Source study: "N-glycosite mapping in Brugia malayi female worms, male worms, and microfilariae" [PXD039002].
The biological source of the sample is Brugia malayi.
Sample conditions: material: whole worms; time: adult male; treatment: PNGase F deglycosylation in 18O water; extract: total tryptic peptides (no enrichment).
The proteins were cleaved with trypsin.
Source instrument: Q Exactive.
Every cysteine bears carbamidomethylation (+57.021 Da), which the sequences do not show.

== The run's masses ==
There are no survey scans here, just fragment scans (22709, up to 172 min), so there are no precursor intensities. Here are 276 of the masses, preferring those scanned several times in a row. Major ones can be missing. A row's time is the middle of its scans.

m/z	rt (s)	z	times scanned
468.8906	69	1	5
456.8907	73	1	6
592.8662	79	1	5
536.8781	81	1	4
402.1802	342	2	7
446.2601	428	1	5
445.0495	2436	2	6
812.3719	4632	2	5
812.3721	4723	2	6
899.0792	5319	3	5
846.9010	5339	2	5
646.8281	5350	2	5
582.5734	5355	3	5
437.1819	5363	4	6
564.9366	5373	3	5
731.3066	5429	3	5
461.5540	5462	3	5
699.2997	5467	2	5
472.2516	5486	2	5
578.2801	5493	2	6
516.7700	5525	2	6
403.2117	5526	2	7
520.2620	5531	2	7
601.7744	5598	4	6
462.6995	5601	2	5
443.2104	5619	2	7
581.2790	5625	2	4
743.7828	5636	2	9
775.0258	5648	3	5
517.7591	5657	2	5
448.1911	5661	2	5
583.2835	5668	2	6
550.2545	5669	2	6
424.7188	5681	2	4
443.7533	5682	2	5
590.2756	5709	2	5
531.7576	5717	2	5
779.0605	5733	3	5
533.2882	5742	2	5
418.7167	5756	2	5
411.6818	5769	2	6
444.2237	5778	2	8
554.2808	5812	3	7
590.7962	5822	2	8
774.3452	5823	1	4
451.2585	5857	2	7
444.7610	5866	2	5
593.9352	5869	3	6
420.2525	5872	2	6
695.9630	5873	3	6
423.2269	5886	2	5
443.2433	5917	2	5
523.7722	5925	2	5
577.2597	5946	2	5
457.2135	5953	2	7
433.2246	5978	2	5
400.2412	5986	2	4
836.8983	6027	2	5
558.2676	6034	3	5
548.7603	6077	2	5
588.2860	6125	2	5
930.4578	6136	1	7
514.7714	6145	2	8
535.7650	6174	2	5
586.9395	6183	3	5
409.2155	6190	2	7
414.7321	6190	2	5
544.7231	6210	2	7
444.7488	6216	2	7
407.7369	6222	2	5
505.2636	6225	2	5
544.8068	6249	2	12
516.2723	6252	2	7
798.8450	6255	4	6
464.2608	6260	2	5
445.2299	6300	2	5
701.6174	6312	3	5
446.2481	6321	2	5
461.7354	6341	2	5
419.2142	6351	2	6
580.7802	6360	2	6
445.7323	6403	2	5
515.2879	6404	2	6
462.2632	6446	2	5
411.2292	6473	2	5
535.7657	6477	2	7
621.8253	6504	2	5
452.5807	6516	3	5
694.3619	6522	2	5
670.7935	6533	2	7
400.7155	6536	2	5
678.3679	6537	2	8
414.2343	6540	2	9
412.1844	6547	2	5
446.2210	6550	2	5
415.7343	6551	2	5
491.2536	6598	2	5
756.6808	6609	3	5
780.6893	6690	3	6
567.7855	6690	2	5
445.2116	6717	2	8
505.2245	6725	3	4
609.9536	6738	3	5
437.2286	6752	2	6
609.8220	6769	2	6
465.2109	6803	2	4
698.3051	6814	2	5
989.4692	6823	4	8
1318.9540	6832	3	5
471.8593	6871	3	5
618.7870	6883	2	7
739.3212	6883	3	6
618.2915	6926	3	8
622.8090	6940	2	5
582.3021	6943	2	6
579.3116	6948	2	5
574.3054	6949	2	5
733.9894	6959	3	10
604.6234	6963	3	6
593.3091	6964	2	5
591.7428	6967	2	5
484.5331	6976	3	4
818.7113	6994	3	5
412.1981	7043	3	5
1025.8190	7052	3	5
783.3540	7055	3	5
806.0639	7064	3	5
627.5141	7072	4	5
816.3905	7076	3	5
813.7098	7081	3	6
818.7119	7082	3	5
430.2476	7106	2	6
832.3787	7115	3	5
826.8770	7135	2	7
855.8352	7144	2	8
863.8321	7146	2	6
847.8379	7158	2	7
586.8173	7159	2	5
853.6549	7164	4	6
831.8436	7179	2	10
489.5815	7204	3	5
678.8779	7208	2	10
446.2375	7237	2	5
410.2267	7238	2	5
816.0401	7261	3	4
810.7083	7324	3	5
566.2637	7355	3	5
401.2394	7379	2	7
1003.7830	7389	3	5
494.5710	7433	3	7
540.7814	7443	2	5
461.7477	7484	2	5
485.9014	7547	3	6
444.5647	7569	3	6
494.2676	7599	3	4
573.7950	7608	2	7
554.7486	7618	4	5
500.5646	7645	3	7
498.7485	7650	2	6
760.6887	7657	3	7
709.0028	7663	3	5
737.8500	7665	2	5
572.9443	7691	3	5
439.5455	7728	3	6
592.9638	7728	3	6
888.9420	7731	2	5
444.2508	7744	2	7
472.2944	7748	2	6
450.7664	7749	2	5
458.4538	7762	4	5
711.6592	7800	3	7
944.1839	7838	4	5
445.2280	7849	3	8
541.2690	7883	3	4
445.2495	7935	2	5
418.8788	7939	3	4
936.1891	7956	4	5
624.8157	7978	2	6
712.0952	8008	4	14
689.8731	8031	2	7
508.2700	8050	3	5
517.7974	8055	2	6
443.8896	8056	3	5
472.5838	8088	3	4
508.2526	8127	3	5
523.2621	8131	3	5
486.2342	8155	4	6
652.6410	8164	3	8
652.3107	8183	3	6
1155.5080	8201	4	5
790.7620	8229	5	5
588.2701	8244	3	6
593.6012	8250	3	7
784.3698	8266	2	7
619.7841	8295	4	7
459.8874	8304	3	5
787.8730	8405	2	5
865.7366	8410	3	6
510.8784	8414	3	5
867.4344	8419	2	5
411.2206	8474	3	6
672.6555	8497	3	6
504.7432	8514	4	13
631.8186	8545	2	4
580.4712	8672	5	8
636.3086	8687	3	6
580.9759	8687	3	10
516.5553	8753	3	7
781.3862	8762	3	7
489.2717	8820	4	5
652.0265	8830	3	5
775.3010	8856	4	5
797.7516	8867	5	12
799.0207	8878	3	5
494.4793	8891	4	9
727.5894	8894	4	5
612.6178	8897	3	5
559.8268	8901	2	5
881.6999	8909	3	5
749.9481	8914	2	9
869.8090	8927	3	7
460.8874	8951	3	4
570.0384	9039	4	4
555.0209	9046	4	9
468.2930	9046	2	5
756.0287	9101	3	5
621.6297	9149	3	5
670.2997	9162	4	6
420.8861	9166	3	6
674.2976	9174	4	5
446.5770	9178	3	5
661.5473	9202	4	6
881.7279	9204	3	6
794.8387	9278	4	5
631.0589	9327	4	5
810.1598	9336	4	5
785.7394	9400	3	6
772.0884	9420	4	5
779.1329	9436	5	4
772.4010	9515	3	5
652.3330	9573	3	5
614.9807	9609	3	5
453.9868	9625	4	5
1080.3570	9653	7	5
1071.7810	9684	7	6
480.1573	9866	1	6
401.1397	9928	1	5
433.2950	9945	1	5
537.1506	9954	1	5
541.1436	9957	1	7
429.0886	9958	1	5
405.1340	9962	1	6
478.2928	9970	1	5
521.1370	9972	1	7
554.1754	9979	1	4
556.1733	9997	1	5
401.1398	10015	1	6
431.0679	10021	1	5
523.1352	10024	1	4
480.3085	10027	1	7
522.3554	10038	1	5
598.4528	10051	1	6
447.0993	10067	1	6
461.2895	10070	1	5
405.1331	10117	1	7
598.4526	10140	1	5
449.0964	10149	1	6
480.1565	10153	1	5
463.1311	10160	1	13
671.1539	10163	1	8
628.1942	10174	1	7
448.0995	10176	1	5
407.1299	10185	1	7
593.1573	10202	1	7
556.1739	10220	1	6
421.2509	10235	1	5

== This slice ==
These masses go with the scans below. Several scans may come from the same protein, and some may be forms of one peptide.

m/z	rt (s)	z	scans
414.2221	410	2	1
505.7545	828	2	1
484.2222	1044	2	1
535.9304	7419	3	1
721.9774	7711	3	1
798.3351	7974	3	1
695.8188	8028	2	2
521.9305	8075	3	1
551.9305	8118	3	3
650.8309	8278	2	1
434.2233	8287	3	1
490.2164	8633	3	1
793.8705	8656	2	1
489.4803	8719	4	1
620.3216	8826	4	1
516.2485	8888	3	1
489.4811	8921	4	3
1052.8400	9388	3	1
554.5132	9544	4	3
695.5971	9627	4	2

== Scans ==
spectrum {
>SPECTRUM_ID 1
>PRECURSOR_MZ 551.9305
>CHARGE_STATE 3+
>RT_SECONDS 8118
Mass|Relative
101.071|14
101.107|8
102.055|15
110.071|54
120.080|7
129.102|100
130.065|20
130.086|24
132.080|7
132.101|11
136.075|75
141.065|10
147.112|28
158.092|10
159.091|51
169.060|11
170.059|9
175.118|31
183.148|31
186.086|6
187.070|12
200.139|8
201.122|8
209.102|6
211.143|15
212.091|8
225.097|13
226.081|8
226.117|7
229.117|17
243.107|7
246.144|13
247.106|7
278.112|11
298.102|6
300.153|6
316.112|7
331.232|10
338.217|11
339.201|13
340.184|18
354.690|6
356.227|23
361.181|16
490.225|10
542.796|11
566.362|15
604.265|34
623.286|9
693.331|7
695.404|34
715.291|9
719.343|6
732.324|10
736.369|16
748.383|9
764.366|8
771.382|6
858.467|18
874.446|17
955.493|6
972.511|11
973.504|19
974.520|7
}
Best candidate: ANQTHALWQNEADR 0.99
Annotated peaks: imm. Q at 101.071 | imm. E at 102.055 | imm. H at 110.071 | a2 at 158.092 | imm. W at 159.091 | b2-NH3 at 169.060 | y1 at 175.118 | b2 at 186.086 | internal-EAD-H2O at 298.102 | internal-EAD at 316.112 | y3 at 361.181 | y4 at 490.225 | y5 at 604.265 | b6 at 623.286 | y6-NH3 at 715.291 | b7-NH3 at 719.343 | y6 at 732.324 | b7 at 736.369
Probable second peptide in the scan: KNLPIEYNL (2+), giving y1 at 132.101 | y2 at 246.144 | b3 at 356.227 | b5 at 566.362 | b6 at 695.404 | y6 at 748.383 | b7 at 858.467 | b8 at 972.511

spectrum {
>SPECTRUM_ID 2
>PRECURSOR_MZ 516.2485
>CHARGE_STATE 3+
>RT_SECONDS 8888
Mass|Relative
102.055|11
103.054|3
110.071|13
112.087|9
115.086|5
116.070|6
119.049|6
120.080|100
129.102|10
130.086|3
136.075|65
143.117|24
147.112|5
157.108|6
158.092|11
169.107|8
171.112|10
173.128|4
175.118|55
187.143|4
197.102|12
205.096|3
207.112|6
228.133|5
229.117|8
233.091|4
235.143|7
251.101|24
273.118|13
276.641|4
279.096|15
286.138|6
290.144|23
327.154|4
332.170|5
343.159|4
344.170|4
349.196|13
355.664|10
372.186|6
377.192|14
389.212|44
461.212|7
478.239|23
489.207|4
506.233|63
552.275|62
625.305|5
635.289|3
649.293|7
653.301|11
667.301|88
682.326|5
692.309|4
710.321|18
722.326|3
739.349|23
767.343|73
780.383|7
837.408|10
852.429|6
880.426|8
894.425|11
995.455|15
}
Best candidate: RGYEFGGLDYVDR 0.99
Annotated peaks: imm. E at 102.055 | imm. R-NH3 at 112.087 | imm. F at 120.080 | imm. Y at 136.075 | internal-GL-CO at 143.117 | y1-H2O at 157.108 | y1-NH3 at 158.092 | internal-GL at 171.112 | y1 at 175.118 | b2-NH3 at 197.102 | internal-FG at 205.096 | internal-GGL at 228.133 | internal-LD at 229.117 | internal-DY-CO at 251.101 | y2-NH3 at 273.118 | y4 2+ at 276.641 | internal-DY at 279.096 | internal-GLD at 286.138 | y2 at 290.144 | b5 2+ at 327.154 | internal-GGLD at 343.159 | a3 at 349.196 | b6 2+ at 355.664 | y3-NH3 at 372.186 | b3 at 377.192 | y3 at 389.212 | a4 at 478.239 | b4-NH3 at 489.207 | b4 at 506.233 | y4 at 552.275 | a5 at 625.305 | b5-H2O at 635.289 | y5-H2O at 649.293 | b5 at 653.301 | y5 at 667.301 | a6 at 682.326 | b6-H2O at 692.309 | b6 at 710.321 | a7 at 739.349 | b7 at 767.343 | y6 at 780.383 | y7 at 837.408 | a8 at 852.429 | b8 at 880.426 | y8 at 894.425 | b9 at 995.455

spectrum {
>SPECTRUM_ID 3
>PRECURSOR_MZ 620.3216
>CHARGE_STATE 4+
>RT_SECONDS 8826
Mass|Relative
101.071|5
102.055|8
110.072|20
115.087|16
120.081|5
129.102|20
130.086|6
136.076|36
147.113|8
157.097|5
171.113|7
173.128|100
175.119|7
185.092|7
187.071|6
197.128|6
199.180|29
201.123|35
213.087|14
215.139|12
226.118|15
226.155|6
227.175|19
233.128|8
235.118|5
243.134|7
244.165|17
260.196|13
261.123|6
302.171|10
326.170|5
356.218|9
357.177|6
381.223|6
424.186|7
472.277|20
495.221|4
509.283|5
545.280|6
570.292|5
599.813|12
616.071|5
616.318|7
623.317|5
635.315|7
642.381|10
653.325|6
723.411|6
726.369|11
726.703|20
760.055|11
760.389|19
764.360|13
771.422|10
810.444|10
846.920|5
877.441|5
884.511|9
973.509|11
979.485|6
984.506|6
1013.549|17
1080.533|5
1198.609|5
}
Best candidate: SITPSATKPYYAPQYSTLQHPK 0.99
Annotated peaks: imm. Q at 101.071 | imm. H at 110.072 | y1-H2O at 129.102 | y1-NH3 at 130.086 | imm. Y at 136.076 | y1 at 147.113 | internal-PS-CO at 157.097 | a2 at 173.128 | internal-PS at 185.092 | internal-IT-H2O at 197.128 | b2 at 201.123 | internal-IT at 215.139 | internal-PQ at 226.118 | y2-H2O at 226.155 | internal-PY-CO at 233.128 | internal-HP at 235.118 | y2 at 244.165 | internal-PY at 261.123 | b3 at 302.171 | internal-TPSA at 357.177 | y3 at 381.223 | internal-PYY at 424.186 | internal-PYYA at 495.221 | y4 at 509.283 | y20 4+ at 570.292 | y10 2+ at 599.813 | y6 at 723.411 | y19 3+ at 726.369 | y19 3+ iso1 at 726.703 | y20 3+ at 760.055 | y20 3+ iso1 at 760.389 | y7 at 810.444 | y14 2+ at 846.920 | y8 at 973.509 | y19-NH3 2+ at 1080.533 | y10 at 1198.609

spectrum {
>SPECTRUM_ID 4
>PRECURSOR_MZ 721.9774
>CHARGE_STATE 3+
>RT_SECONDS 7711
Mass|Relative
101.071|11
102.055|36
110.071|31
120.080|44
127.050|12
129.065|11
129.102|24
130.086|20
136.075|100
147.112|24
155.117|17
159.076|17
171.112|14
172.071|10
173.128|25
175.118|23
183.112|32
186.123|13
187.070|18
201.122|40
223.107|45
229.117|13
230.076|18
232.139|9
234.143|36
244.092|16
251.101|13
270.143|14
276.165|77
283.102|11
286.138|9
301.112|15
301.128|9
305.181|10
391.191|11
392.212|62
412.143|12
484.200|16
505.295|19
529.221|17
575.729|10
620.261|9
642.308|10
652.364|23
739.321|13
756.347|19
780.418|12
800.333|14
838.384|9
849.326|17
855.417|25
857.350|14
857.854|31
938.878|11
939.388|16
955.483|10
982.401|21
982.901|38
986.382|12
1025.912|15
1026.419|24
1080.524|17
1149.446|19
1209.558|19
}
Best candidate: LSSYNSSYIYHNDNDDTR 0.99
Annotated peaks: imm. H at 110.071 | imm. Y at 136.075 | a2 at 173.128 | y1 at 175.118 | b2-H2O at 183.112 | b2 at 201.122 | b3-H2O at 270.143 | y2 at 276.165 | y3 at 391.191 | y5 at 620.261 | b7 at 739.321 | y13 2+ at 800.333 | y7 at 849.326 | y14 2+ at 857.350 | y15 2+ at 938.878 | y16 2+ at 982.401 | y16 2+ iso1 at 982.901 | y8 at 986.382 | y17 2+ at 1025.912 | y17 2+ iso1 at 1026.419 | y9 at 1149.446
Probable second peptide in the scan: LGEDNINVVEGNEQFISASK (3+), giving y1 at 147.112 | b2 at 171.112 | y2 at 234.143 | y3 at 305.181 | y4 at 392.212 | y5 at 505.295 | b5 at 529.221 | b6 at 642.308 | y6 at 652.364 | b7 at 756.347 | y7 at 780.418 | b8 at 855.417 | y10 at 1080.524

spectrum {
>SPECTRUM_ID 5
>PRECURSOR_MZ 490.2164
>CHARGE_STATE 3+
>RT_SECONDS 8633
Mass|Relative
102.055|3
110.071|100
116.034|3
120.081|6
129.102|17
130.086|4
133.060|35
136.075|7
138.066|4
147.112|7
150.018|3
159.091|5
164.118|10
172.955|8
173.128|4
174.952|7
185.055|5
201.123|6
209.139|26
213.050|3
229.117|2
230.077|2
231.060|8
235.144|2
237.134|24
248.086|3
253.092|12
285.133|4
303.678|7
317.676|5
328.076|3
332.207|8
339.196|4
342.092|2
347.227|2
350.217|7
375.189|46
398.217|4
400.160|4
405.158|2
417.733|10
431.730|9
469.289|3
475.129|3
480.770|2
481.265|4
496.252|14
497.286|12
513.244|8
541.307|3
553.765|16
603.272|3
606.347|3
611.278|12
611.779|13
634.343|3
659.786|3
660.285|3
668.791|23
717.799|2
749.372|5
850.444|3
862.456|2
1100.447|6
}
Best candidate: HVLFHDIEDDDN 0.99
Annotated peaks: imm. E at 102.055 | imm. H at 110.071 | y1-NH3 at 116.034 | imm. F at 120.081 | y1 at 133.060 | internal-DI-CO at 201.123 | a2 at 209.139 | internal-DI at 229.117 | y2-H2O at 230.077 | y2-NH3 at 231.060 | b2 at 237.134 | y2 at 248.086 | internal-HD at 253.092 | internal-FH at 285.133 | b5 2+ at 317.676 | b3-H2O at 332.207 | b3 at 350.217 | b6 2+ at 375.189 | internal-LFH at 398.217 | internal-FHD at 400.160 | b7 2+ at 431.730 | a4 at 469.289 | internal-EDDD at 475.129 | b8 2+ at 496.252 | b4 at 497.286 | internal-LFHD at 513.244 | b9 2+ at 553.765 | a5 at 606.347 | b10 2+ at 611.278 | b10 2+ iso1 at 611.779 | b5 at 634.343 | b11-H2O 2+ at 659.786 | b11-H2O 2+ iso1 at 660.285 | b11 2+ at 668.791 | b6 at 749.372 | b7 at 862.456

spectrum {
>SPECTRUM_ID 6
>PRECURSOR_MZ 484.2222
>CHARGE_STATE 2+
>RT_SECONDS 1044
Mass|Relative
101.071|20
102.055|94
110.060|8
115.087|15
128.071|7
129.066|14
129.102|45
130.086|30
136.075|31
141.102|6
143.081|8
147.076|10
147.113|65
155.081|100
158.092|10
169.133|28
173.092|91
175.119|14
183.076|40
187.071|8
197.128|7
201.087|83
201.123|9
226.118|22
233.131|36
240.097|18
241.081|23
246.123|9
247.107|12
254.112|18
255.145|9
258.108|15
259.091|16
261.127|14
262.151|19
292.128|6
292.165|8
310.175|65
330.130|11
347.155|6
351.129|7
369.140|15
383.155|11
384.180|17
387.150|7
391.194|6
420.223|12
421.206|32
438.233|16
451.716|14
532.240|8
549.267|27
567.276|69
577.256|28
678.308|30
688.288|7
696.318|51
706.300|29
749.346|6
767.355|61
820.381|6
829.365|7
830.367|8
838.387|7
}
Best candidate: EAAEEQYK 0.99
Annotated peaks: imm. Q at 101.071 | a1 at 102.055 | internal-AA-CO at 115.087 | y1-H2O at 129.102 | y1-NH3 at 130.086 | imm. Y at 136.075 | internal-AA at 143.081 | y1 at 147.113 | a2 at 173.092 | b2-H2O at 183.076 | b2 at 201.087 | internal-EQ-H2O at 240.097 | internal-EE-H2O at 241.081 | b3-H2O at 254.112 | internal-EQ at 258.108 | internal-EE at 259.091 | internal-QY at 292.128 | y2-H2O at 292.165 | y2 at 310.175 | internal-AEE at 330.130 | internal-EEQ-H2O at 369.140 | b4-H2O at 383.155 | y6 2+ at 384.180 | internal-EEQ at 387.150 | y3-H2O at 420.223 | y3-NH3 at 421.206 | y3 at 438.233 | y4-H2O at 549.267 | y4 at 567.276 | y5-H2O at 678.308 | y5 at 696.318 | y6-H2O at 749.346 | y6 at 767.355 | y7-H2O at 820.381 | y7 at 838.387

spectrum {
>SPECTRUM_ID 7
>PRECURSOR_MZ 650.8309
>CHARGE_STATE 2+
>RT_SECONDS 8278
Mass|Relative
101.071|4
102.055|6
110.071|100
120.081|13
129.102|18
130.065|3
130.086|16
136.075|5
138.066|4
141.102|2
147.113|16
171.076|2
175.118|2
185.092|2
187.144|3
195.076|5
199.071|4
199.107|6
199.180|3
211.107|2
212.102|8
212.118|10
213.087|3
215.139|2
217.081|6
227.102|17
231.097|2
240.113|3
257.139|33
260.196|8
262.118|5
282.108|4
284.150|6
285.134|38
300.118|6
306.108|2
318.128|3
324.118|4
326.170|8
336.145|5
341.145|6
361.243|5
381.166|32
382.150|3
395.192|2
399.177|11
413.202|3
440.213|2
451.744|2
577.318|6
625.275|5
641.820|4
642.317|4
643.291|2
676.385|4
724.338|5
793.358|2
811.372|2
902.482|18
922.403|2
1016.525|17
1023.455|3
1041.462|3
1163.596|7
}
Best candidate: HFNPEVSETLK 0.99
Annotated peaks: imm. E at 102.055 | imm. H at 110.071 | imm. F at 120.081 | y1-H2O at 129.102 | y1-NH3 at 130.086 | y1 at 147.113 | internal-TL-CO at 187.144 | internal-SE-H2O at 199.071 | internal-PE-CO at 199.107 | internal-NP at 212.102 | internal-ET-H2O at 213.087 | internal-TL at 215.139 | internal-SE at 217.081 | internal-PE at 227.102 | internal-ET at 231.097 | a2 at 257.139 | y2 at 260.196 | internal-FN at 262.118 | b2 at 285.134 | internal-SET-H2O at 300.118 | internal-SET at 318.128 | internal-PEV at 326.170 | internal-NPE at 341.145 | y3 at 361.243 | b3-H2O at 381.166 | b3-NH3 at 382.150 | b3 at 399.177 | internal-PEVS at 413.202 | internal-NPEV at 440.213 | y8 2+ at 451.744 | y5 at 577.318 | b5 at 625.275 | parent-H2O 2+ at 641.820 | parent-NH3 2+ at 642.317 | internal-PEVSET at 643.291 | y6 at 676.385 | b6 at 724.338 | b7-H2O at 793.358 | b7 at 811.372 | y8 at 902.482 | b8-H2O at 922.403 | y9 at 1016.525 | b9-H2O at 1023.455 | b9 at 1041.462 | y10 at 1163.596

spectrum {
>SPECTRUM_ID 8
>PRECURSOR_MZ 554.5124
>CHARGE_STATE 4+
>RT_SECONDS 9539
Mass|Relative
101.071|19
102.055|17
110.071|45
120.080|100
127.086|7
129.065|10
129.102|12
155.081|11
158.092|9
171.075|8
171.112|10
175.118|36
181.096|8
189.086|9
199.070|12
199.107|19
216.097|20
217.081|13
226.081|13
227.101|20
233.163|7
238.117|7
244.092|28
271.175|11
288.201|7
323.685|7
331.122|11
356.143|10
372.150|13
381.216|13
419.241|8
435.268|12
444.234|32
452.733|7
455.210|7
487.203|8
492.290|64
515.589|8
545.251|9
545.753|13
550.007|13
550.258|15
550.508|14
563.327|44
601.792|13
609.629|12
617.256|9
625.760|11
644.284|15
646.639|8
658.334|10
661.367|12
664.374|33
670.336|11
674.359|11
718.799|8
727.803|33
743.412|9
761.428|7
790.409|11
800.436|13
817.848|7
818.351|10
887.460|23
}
Best candidate: NEQPDHHFGTSFGPTAGFIR 0.99
Annotated peaks: imm. Q at 101.071 | imm. E at 102.055 | imm. H at 110.071 | imm. F at 120.080 | internal-GP-CO at 127.086 | internal-AG at 129.065 | internal-GP at 155.081 | y1-NH3 at 158.092 | internal-TS-H2O at 171.075 | internal-PT-CO at 171.112 | y1 at 175.118 | internal-PT-H2O at 181.096 | internal-TS at 189.086 | internal-PT at 199.107 | a2 at 216.097 | b2-H2O at 226.081 | b2 at 244.092 | y2-NH3 at 271.175 | y2 at 288.201 | y6-H2O 2+ at 323.685 | b3 at 372.150 | y7 2+ at 381.216 | y3 at 435.268 | internal-PDHH at 487.203 | y4 at 492.290 | parent-H2O 4+ at 550.007 | parent-NH3 4+ at 550.258 | parent-NH3 4+ iso1 at 550.508 | y5 at 563.327 | b11 2+ at 625.760 | y6 at 664.374 | y13-H2O 2+ at 670.336 | b13-H2O 2+ at 718.799 | b13 2+ at 727.803 | y7-H2O at 743.412 | y7 at 761.428 | y8-H2O at 800.436 | b15-H2O 2+ at 817.848 | b15-H2O 2+ iso1 at 818.351

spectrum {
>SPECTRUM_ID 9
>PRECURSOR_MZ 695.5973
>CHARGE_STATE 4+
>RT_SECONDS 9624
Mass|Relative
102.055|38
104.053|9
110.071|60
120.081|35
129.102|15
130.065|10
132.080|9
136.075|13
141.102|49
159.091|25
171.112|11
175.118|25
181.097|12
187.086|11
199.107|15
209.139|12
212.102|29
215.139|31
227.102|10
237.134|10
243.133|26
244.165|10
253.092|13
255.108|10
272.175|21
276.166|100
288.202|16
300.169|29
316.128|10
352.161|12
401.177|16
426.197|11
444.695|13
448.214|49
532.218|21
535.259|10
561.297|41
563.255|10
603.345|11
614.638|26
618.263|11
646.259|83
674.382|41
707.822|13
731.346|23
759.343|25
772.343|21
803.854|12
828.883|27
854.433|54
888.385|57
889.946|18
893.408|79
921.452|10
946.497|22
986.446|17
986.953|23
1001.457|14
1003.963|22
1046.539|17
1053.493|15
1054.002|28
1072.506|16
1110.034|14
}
Best candidate: RDEMNIEIAPNVDHVSADVLIGDTR 0.99
Annotated peaks: imm. E at 102.055 | imm. M at 104.053 | imm. H at 110.071 | internal-IG at 171.112 | y1 at 175.118 | internal-HV-CO at 209.139 | internal-PN at 212.102 | internal-IE-CO at 215.139 | internal-HV at 237.134 | internal-IE at 243.133 | internal-DH at 253.092 | b2-NH3 at 255.108 | y2 at 276.166 | internal-VDH at 352.161 | b3 at 401.177 | internal-PNVD at 426.197 | b7 2+ at 444.695 | y4 at 448.214 | b4 at 532.218 | y5 at 561.297 | internal-PNVDH at 563.255 | a5 at 618.263 | b5 at 646.259 | y6 at 674.382 | a6 at 731.346 | b6 at 759.343 | y16 2+ at 854.433 | b7 at 888.385 | y17 2+ at 889.946 | y18 2+ at 946.497 | b18 2+ at 1003.963 | y10 at 1046.539 | b19 2+ at 1053.493 | b19 2+ iso1 at 1054.002 | b9 at 1072.506 | b20 2+ at 1110.034

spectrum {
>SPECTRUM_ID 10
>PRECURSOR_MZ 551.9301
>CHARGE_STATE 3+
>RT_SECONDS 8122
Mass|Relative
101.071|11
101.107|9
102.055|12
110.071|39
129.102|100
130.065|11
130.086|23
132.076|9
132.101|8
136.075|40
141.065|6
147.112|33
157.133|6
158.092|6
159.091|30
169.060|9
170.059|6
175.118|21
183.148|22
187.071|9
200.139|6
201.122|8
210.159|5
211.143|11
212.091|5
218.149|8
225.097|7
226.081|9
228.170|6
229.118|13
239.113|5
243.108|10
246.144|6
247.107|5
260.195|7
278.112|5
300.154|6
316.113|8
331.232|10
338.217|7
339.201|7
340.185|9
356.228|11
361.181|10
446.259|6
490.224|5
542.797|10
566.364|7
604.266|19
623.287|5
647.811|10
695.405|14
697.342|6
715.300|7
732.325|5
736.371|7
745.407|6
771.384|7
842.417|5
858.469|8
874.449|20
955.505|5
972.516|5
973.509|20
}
The same precursor as scan 1 and at about the same time. Recurring here: scan 1's b6, b7, y1, y3, y4, y5 and y6.
Best candidate: ANQTHALWQNEADR 0.99
Annotated peaks: imm. Q at 101.071 | imm. E at 102.055 | imm. H at 110.071 | a2 at 158.092 | imm. W at 159.091 | b2-NH3 at 169.060 | y1 at 175.118 | internal-EAD at 316.113 | y3 at 361.181 | y4 at 490.224 | y5 at 604.266 | b6 at 623.287 | y6-NH3 at 715.300 | y6 at 732.325 | b7 at 736.371
Probable second peptide in the scan: KVEGEIDALK (2+), giving y1 at 147.112 | b2 at 228.170 | y2 at 260.195 | y3 at 331.232 | y4 at 446.259 | y7 at 745.407 | b7 at 771.384 | b8 at 842.417 | y8 at 874.449 | b9 at 955.505

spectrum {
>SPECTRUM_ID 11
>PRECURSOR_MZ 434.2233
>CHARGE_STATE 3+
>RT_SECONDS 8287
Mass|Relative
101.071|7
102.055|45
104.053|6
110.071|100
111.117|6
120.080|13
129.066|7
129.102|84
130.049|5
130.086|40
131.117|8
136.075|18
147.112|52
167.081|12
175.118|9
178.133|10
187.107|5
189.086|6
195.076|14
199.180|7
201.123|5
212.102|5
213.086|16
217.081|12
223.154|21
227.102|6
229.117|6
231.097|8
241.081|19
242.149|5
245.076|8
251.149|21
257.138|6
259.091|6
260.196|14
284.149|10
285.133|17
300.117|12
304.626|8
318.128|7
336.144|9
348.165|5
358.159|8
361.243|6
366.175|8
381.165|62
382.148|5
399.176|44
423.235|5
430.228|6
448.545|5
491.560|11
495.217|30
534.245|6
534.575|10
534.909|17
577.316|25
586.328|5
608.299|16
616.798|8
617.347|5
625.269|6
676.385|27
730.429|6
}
The same neutral mass as scan 7, at another charge and at about the same time. The peaks in common include that scan's b2, b3, b5, y1, y2, y3, y5 and y6.
Best candidate: HFNPEVSETLK 0.99
Annotated peaks: imm. E at 102.055 | imm. H at 110.071 | imm. F at 120.080 | y1-H2O at 129.102 | y1-NH3 at 130.086 | y1 at 147.112 | internal-VS at 187.107 | internal-SE-CO at 189.086 | internal-EV-CO at 201.123 | internal-NP at 212.102 | internal-ET-H2O at 213.086 | internal-SE at 217.081 | internal-PE at 227.102 | internal-EV at 229.117 | internal-ET at 231.097 | a2 at 257.138 | y2 at 260.196 | b2 at 285.133 | internal-SET-H2O at 300.117 | b5-NH3 2+ at 304.626 | internal-SET at 318.128 | y3 at 361.243 | b3-H2O at 381.165 | b3-NH3 at 382.148 | b3 at 399.176 | y5 at 577.316 | b5 at 625.269 | y6 at 676.385

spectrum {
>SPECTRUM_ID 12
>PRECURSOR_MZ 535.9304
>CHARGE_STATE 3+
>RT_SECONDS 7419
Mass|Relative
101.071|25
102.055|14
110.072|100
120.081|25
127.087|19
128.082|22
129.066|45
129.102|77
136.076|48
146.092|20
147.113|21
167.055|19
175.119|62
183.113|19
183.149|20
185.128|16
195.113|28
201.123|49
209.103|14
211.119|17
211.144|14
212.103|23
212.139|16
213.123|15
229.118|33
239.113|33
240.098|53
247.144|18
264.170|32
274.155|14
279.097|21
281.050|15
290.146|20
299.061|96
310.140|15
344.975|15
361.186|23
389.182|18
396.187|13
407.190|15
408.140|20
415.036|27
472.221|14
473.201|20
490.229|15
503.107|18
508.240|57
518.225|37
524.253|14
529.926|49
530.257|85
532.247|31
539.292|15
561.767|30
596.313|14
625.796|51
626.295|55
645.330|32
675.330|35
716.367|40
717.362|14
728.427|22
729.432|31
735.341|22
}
Best candidate: QQVGAGPDHALGANDR 0.99
Annotated peaks: a1 at 101.071 | imm. H at 110.072 | y1 at 175.119 | b2-H2O at 239.113 | b2-NH3 at 240.098 | y2 at 290.146 | b4-NH3 at 396.187 | b10-H2O 2+ at 472.221 | parent-H2O 3+ at 529.926 | parent-NH3 3+ at 530.257 | y5 at 532.247 | y11 2+ at 561.767 | y13 2+ at 625.796 | y13 2+ iso1 at 626.295 | y6 at 645.330 | y14 2+ at 675.330 | y7 at 716.367 | b8-H2O at 735.341

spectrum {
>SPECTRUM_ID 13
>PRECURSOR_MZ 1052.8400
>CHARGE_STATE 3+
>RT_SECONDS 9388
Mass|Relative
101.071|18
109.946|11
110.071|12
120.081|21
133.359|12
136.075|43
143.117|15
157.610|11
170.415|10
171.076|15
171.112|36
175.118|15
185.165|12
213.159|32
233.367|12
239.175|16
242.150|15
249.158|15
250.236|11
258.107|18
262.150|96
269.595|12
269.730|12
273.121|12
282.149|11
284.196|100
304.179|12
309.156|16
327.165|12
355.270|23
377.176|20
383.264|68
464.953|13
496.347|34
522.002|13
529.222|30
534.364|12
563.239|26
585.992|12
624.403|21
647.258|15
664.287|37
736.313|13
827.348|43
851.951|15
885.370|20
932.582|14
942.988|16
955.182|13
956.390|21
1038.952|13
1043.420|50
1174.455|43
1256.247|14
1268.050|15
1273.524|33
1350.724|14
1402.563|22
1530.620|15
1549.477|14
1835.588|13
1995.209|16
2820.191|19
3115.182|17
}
Best candidate: AVIVIQPTPTQSDYLQEVMSEYTGEDSR 0.99
Annotated peaks: imm. Q at 101.071 | imm. Y at 136.075 | a2 at 143.117 | b2 at 171.112 | y1 at 175.118 | internal-VI-CO at 185.165 | internal-VI at 213.159 | internal-IQ at 242.150 | internal-QE at 258.107 | y2 at 262.150 | y5-H2O 2+ at 273.121 | b3 at 284.196 | internal-QPT-H2O at 309.156 | internal-QPT at 327.165 | a4 at 355.270 | y3 at 377.176 | b4 at 383.264 | b5 at 496.347 | internal-PTQSD at 529.222 | y5 at 563.239 | b6 at 624.403 | y6-NH3 at 647.258 | y6 at 664.287 | y7 at 827.348 | y8 at 956.390 | y9 at 1043.420 | y10 at 1174.455 | y11 at 1273.524 | b13 at 1350.724 | y12 at 1402.563 | y13 at 1530.620

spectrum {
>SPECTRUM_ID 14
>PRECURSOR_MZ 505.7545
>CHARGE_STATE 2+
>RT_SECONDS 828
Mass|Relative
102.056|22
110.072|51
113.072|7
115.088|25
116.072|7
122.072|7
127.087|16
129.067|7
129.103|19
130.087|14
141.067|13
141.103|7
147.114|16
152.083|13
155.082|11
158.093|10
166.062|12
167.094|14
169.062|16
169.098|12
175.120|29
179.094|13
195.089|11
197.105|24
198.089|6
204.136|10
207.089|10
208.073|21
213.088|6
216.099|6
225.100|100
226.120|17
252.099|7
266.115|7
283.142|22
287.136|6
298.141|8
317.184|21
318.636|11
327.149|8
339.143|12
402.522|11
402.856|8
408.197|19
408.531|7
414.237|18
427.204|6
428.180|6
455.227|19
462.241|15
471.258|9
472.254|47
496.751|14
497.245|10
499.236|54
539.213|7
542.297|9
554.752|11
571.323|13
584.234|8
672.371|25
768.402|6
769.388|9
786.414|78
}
Best candidate: SHNTVPAER 0.99
Annotated peaks: imm. E at 102.056 | imm. H at 110.072 | internal-PA-CO at 141.103 | y1-NH3 at 158.093 | internal-PA at 169.098 | y1 at 175.120 | a2 at 197.105 | internal-NT-H2O at 198.089 | b2-H2O at 207.089 | internal-NT at 216.099 | b2 at 225.100 | y2-NH3 at 287.136 | internal-PAE at 298.141 | b3 at 339.143 | y4-NH3 at 455.227 | y8 2+ at 462.241 | y4 at 472.254 | parent-H2O 2+ at 496.751 | parent-NH3 2+ at 497.245 | y5 at 571.323 | y6 at 672.371 | y7-H2O at 768.402 | y7-NH3 at 769.388 | y7 at 786.414

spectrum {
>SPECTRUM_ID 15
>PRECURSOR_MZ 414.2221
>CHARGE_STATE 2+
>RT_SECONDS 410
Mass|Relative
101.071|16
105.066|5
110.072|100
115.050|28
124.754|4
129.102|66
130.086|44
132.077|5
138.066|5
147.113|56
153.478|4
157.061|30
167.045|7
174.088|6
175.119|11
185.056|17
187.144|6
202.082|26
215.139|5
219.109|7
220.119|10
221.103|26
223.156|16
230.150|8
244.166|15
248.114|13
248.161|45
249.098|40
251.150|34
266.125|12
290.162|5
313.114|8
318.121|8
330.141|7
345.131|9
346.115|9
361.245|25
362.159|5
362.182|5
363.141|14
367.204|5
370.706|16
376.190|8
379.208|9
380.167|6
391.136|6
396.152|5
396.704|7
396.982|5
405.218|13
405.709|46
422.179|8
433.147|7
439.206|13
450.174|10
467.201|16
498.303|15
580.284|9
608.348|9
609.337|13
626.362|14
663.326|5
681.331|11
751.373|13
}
Best candidate: SNQHLTK 0.99
Annotated peaks: imm. Q at 101.071 | imm. H at 110.072 | y1-H2O at 129.102 | y1-NH3 at 130.086 | y1 at 147.113 | a2 at 174.088 | b2-NH3 at 185.056 | internal-LT-CO at 187.144 | b2 at 202.082 | internal-LT at 215.139 | internal-HL-CO at 223.156 | y2-H2O at 230.150 | y2 at 248.161 | internal-HL at 251.150 | internal-QH at 266.125 | b3-NH3 at 313.114 | b3 at 330.141 | y3 at 361.245 | y6 2+ at 370.706 | internal-QHL at 379.208 | internal-NQH at 380.167 | parent-H2O 2+ at 405.218 | parent-NH3 2+ at 405.709 | a4 at 439.206 | b4-NH3 at 450.174 | b4 at 467.201 | y4 at 498.303 | b5 at 580.284 | y5-H2O at 608.348 | y5-NH3 at 609.337 | y5 at 626.362 | b6-H2O at 663.326 | b6 at 681.331

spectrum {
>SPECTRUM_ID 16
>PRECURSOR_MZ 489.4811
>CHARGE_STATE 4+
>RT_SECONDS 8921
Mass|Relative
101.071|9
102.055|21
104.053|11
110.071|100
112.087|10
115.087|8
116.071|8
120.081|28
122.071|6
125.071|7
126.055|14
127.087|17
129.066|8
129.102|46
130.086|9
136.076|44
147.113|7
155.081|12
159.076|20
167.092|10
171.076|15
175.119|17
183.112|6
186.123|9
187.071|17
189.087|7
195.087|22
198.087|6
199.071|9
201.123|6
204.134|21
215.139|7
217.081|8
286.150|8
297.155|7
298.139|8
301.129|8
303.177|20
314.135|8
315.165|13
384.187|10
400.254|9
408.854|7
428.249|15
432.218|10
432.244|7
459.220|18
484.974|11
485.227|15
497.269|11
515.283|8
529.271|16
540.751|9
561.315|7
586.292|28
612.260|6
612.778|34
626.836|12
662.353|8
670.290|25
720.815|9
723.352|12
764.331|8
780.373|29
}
Best candidate: KGEISTN(+0.98)GSYHGHGPEQR 0.99
Annotated peaks: imm. Q at 101.071 | imm. E at 102.055 | imm. H at 110.071 | imm. R-NH3 at 112.087 | internal-GP-CO at 127.087 | imm. Y at 136.076 | internal-GP at 155.081 | internal-GE-CO at 159.076 | internal-HG-CO at 167.092 | internal-ST-H2O at 171.076 | y1 at 175.119 | internal-IS-H2O at 183.112 | b2 at 186.123 | internal-GE at 187.071 | internal-ST at 189.087 | internal-HG at 195.087 | internal-TN(+0.98)-H2O at 199.071 | internal-IS at 201.123 | internal-TN(+0.98) at 217.081 | y2-NH3 at 286.150 | b3-H2O at 297.155 | b3-NH3 at 298.139 | internal-YH at 301.129 | y2 at 303.177 | b3 at 315.165 | a4 at 400.254 | y11 3+ at 408.854 | b4 at 428.249 | y3 at 432.218 | y8 2+ at 459.220 | parent-H2O 4+ at 484.974 | parent-NH3 4+ at 485.227 | b5-H2O at 497.269 | b5 at 515.283 | y4 at 529.271 | y9 2+ at 540.751 | y5 at 586.292 | y11 2+ at 612.778 | y12 2+ at 670.290 | y13 2+ at 720.815 | y6 at 723.352 | y14 2+ at 764.331 | y7 at 780.373

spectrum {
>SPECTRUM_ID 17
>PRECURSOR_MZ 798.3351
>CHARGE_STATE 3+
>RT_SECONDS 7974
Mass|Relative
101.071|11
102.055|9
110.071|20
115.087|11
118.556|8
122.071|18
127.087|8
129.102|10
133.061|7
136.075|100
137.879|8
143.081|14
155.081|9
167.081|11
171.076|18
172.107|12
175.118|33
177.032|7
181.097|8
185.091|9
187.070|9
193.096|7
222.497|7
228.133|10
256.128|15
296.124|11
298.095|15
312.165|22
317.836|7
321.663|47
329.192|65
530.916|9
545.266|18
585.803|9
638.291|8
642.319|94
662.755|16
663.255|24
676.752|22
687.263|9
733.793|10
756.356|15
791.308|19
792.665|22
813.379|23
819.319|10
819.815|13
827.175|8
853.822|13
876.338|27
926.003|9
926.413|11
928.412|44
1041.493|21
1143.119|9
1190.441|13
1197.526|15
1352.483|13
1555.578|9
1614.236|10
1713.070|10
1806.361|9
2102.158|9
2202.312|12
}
Best candidate: unassigned

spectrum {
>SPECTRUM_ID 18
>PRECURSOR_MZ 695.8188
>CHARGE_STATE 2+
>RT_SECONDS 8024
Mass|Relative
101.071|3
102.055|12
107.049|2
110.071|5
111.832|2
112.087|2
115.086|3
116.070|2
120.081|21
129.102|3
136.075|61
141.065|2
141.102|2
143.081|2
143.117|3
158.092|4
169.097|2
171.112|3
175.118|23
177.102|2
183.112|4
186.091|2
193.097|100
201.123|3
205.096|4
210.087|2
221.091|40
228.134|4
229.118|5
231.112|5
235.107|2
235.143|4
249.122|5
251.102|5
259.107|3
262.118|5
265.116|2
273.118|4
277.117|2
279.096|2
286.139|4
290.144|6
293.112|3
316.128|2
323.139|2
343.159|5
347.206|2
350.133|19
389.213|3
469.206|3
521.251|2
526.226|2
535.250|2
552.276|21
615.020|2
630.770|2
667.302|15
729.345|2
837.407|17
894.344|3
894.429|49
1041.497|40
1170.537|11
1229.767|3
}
Compared with scan 2, the neutral mass is about 156.10 Da lighter. Shared peaks include that scan's y1, y2, y3, y4, y5, y7 and y8. Moved by the same mass: scan 2's b3 to 221.091 (b2 here), b4 to 350.133 (b3 here).
Best candidate: GYEFGGLDYVDR 0.99
Annotated peaks: imm. E at 102.055 | imm. R-NH3 at 112.087 | imm. F at 120.081 | imm. Y at 136.075 | internal-GL-CO at 143.117 | y1-NH3 at 158.092 | internal-GL at 171.112 | y1 at 175.118 | internal-FG-CO at 177.102 | a2 at 193.097 | internal-LD-CO at 201.123 | internal-FG at 205.096 | b2 at 221.091 | internal-GGL at 228.134 | internal-LD at 229.118 | internal-EF-CO at 249.122 | internal-DY-CO at 251.102 | internal-EF-H2O at 259.107 | internal-FGG at 262.118 | internal-YE-CO at 265.116 | y2-NH3 at 273.118 | internal-EF at 277.117 | internal-DY at 279.096 | internal-GLD at 286.139 | y2 at 290.144 | internal-YE at 293.112 | internal-GGLD at 343.159 | b3 at 350.133 | y3 at 389.213 | y9 2+ at 521.251 | y4-NH3 at 535.250 | y4 at 552.276 | y5 at 667.302 | y7 at 837.407 | y8 at 894.429 | y9 at 1041.497 | y10 at 1170.537

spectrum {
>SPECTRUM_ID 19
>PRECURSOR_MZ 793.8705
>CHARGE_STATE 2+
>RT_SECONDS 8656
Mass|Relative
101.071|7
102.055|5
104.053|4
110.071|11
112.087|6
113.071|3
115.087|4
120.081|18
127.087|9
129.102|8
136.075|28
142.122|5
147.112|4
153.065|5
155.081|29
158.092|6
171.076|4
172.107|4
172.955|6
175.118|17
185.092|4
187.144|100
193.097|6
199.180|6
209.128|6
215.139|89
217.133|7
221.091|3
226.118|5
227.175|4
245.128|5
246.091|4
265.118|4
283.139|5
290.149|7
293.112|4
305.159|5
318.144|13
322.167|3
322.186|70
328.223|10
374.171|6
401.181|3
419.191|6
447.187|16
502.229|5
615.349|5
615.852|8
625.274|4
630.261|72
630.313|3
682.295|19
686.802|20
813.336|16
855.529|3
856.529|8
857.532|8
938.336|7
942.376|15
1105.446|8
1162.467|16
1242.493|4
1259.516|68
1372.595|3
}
Best candidate: TIIPGYEMGGMDFR 0.99
Annotated peaks: imm. E at 102.055 | imm. M at 104.053 | imm. R-NH3 at 112.087 | imm. F at 120.081 | internal-PG-CO at 127.087 | imm. Y at 136.075 | internal-PG at 155.081 | y1-NH3 at 158.092 | y1 at 175.118 | a2 at 187.144 | internal-GY-CO at 193.097 | internal-II-CO at 199.180 | b2 at 215.139 | internal-GY at 221.091 | internal-II at 227.175 | internal-MGG at 246.091 | internal-YE-CO at 265.118 | internal-YE at 293.112 | y2-NH3 at 305.159 | internal-PGY at 318.144 | y2 at 322.186 | b3 at 328.223 | internal-PGYE at 447.187 | y5 at 625.274 | y11 2+ at 630.261 | y6 at 682.295 | y12 2+ at 686.802 | y7 at 813.336 | y8 at 942.376 | y9 at 1105.446 | y10 at 1162.467 | y11-NH3 at 1242.493 | y11 at 1259.516 | y12 at 1372.595

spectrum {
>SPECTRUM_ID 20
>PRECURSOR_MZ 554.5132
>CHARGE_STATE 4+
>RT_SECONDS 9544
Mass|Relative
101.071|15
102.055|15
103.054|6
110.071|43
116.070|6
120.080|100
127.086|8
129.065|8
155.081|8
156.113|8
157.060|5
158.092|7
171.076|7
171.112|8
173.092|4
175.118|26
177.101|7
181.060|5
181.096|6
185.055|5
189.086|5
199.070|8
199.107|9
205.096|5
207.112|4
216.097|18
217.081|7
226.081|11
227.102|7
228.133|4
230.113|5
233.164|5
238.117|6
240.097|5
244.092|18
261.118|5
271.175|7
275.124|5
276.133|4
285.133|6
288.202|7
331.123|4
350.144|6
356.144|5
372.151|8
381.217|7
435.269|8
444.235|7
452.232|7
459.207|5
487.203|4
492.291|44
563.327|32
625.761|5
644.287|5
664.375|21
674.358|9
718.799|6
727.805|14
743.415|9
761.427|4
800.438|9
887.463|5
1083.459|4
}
The same precursor as scan 8 and at about the same time. The peaks in common include that scan's y1, y2, y3, y4, y5, y6, y7 and y7 2+.
Best candidate: NEQPDHHFGTSFGPTAGFIR 0.99
Annotated peaks: imm. Q at 101.071 | imm. E at 102.055 | imm. H at 110.071 | imm. F at 120.080 | internal-GP-CO at 127.086 | internal-AG at 129.065 | internal-GP at 155.081 | y1-NH3 at 158.092 | internal-TS-H2O at 171.076 | internal-PT-CO at 171.112 | internal-TA at 173.092 | y1 at 175.118 | internal-FG-CO at 177.101 | internal-PT-H2O at 181.096 | internal-TS at 189.086 | internal-PT at 199.107 | internal-FG at 205.096 | a2 at 216.097 | b2-H2O at 226.081 | internal-TAG at 230.113 | b2 at 244.092 | y2-NH3 at 271.175 | internal-HH at 275.124 | internal-AGF at 276.133 | internal-HF at 285.133 | y2 at 288.202 | internal-PDH at 350.144 | b3 at 372.151 | y7 2+ at 381.217 | y3 at 435.269 | internal-PDHH at 487.203 | y4 at 492.291 | y5 at 563.327 | b11 2+ at 625.761 | y6 at 664.375 | b13-H2O 2+ at 718.799 | b13 2+ at 727.805 | y7-H2O at 743.415 | y7 at 761.427 | y8-H2O at 800.438

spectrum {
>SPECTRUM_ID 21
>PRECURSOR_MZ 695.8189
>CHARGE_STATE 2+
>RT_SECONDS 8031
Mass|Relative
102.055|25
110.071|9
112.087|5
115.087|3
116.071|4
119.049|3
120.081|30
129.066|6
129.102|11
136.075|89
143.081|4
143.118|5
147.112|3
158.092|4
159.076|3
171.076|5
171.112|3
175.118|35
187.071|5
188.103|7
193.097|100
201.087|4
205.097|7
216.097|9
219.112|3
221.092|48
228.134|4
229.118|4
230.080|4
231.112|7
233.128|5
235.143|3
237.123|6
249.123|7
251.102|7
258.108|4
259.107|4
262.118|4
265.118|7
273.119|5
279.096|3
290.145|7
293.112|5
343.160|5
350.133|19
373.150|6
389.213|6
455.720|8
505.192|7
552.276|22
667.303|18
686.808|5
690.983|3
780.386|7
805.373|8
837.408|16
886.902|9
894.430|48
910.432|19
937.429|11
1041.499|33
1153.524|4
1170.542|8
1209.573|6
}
Same precursor as scan 18 and at about the same time. The peaks in common include scan 18's y2, y3, y4, y5, y7, y8, y9 and y10.
Best candidate: GYEFGGLDYVDR 0.99
Annotated peaks: imm. E at 102.055 | imm. R-NH3 at 112.087 | imm. F at 120.081 | imm. Y at 136.075 | internal-GL-CO at 143.118 | y1-NH3 at 158.092 | internal-GL at 171.112 | y1 at 175.118 | a2 at 193.097 | internal-FG at 205.097 | b2 at 221.092 | internal-GGL at 228.134 | internal-LD at 229.118 | internal-DY-CO at 251.102 | internal-FGG at 262.118 | internal-YE-CO at 265.118 | y2-NH3 at 273.119 | internal-DY at 279.096 | y2 at 290.145 | internal-YE at 293.112 | internal-GGLD at 343.160 | b3 at 350.133 | y3 at 389.213 | y4 at 552.276 | y5 at 667.303 | parent-H2O 2+ at 686.808 | y6 at 780.386 | y7 at 837.408 | y8 at 894.430 | y9 at 1041.499 | y10 at 1170.542

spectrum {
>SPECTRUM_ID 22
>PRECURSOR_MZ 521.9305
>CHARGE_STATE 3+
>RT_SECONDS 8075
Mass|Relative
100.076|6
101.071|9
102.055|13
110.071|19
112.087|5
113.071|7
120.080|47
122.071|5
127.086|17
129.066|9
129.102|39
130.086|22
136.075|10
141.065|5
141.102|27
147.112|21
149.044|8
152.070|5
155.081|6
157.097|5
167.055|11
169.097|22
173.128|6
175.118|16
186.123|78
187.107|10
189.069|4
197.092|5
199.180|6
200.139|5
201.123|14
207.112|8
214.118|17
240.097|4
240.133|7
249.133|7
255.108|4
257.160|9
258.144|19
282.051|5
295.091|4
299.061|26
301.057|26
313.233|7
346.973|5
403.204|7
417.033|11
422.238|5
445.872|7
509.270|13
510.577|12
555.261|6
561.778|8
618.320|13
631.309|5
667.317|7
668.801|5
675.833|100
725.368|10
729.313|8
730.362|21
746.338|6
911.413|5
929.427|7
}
Best candidate: NVDIDRDNISFQK 0.99
Annotated peaks: imm. Q at 101.071 | imm. R-NH3 at 112.087 | imm. F at 120.080 | y1-H2O at 129.102 | y1-NH3 at 130.086 | y1 at 147.112 | internal-IS-CO at 173.128 | a2 at 186.123 | b2-NH3 at 197.092 | internal-IS at 201.123 | b2 at 214.118 | y2-H2O at 257.160 | y2-NH3 at 258.144 | y3 at 422.238 | y4 at 509.270 | y9 2+ at 561.778 | y10 2+ at 618.320 | y11-NH3 2+ at 667.317 | y11 2+ at 675.833 | y12 2+ at 725.368

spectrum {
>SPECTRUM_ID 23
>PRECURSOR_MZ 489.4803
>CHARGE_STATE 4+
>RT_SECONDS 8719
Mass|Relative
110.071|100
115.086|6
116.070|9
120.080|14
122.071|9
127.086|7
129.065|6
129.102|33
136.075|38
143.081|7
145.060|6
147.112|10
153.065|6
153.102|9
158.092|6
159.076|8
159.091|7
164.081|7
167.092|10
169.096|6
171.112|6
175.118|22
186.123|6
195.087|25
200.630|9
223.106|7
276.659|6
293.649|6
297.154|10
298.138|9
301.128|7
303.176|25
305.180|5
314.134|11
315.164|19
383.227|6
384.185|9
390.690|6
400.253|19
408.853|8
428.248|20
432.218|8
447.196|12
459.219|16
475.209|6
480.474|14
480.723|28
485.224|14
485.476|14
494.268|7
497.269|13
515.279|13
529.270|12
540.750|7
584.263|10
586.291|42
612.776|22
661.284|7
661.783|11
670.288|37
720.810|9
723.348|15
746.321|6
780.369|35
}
The same precursor as scan 16, but 3 min earlier. The peaks in common include that scan's y6, y7, y8 2+, y9 2+, y11 2+, y11 3+, y12 2+ and y13 2+.
Best candidate: KGEISTN(+0.98)GSYHGHGPEQR 0.99
Annotated peaks: imm. H at 110.071 | imm. Y at 136.075 | internal-GS at 145.060 | y1-NH3 at 158.092 | internal-HG-CO at 167.092 | b2-NH3 at 169.096 | y1 at 175.118 | b2 at 186.123 | internal-HG at 195.087 | y5 2+ at 293.649 | b3-H2O at 297.154 | b3-NH3 at 298.138 | internal-YH at 301.128 | y2 at 303.176 | b3 at 315.164 | y7 2+ at 390.690 | a4 at 400.253 | y11 3+ at 408.853 | b4 at 428.248 | y3 at 432.218 | y12 3+ at 447.196 | y8 2+ at 459.219 | parent-NH3 4+ at 485.224 | parent-NH3 4+ iso1 at 485.476 | b5-H2O at 497.269 | b5 at 515.279 | y4 at 529.270 | y9 2+ at 540.750 | y10 2+ at 584.263 | y5 at 586.291 | y11 2+ at 612.776 | y12-H2O 2+ at 661.284 | y12-H2O 2+ iso1 at 661.783 | y12 2+ at 670.288 | y13 2+ at 720.810 | y6 at 723.348 | y7 at 780.369

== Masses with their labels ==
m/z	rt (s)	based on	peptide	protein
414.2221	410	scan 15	SNQHLTK	Bma-pqn-22
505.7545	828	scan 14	SHNTVPAER	Bma-pqn-22
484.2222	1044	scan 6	EAAEEQYK	Bma-pqn-22
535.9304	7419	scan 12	QQVGAGPDHALGANDR	Bma-pqn-22
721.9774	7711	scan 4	LSSYNSSYIYHNDNDDTR	Bma-pqn-22
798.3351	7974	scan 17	no label	-
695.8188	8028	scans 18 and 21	GYEFGGLDYVDR	Bma-pqn-22
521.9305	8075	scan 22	NVDIDRDNISFQK	Bma-pqn-22
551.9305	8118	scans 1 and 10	ANQTHALWQNEADR	Bma-pqn-22
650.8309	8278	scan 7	HFNPEVSETLK	Bma-pqn-22
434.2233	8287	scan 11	HFNPEVSETLK	Bma-pqn-22
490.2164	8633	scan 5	HVLFHDIEDDDN	PRA1 family protein (A0A4E9FJ76)
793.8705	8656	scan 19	TIIPGYEMGGMDFR	Bma-pqn-22
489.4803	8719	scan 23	KGEISTN(+0.98)GSYHGHGPEQR	Bma-pqn-22
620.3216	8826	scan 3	SITPSATKPYYAPQYSTLQHPK	Bma-pqn-22
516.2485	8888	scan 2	RGYEFGGLDYVDR	Bma-pqn-22
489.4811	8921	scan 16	KGEISTN(+0.98)GSYHGHGPEQR	Bma-pqn-22
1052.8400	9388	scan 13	AVIVIQPTPTQSDYLQEVMSEYTGEDSR	PRA1 family protein (A0A4E9FJ76)
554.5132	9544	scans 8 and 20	NEQPDHHFGTSFGPTAGFIR	Bma-pqn-22
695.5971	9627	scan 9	RDEMNIEIAPNVDHVSADVLIGDTR	Bma-pqn-22

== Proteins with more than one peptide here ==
- Scans 1, 2, 3, 4, 6, 7, 8, 9, 10, 11, 12, 14, 15, 16, 18, 19, 20, 21, 22 and 23: 15 peptides of BMA-PQN-22 (Bma-pqn-22, A0A4E9ETY6). These scans cover residues 17-51, 98-119, 129-141, 144-161, 169-200, 213-264, 343-355, 372-380 and 487-500 of its 778 residues.
- Scans 5 and 13: 2 peptides of PRA1 family protein (Bm8029, A0A4E9FJ76). These scans cover residues 7-34 and 224-235 of its 235 residues.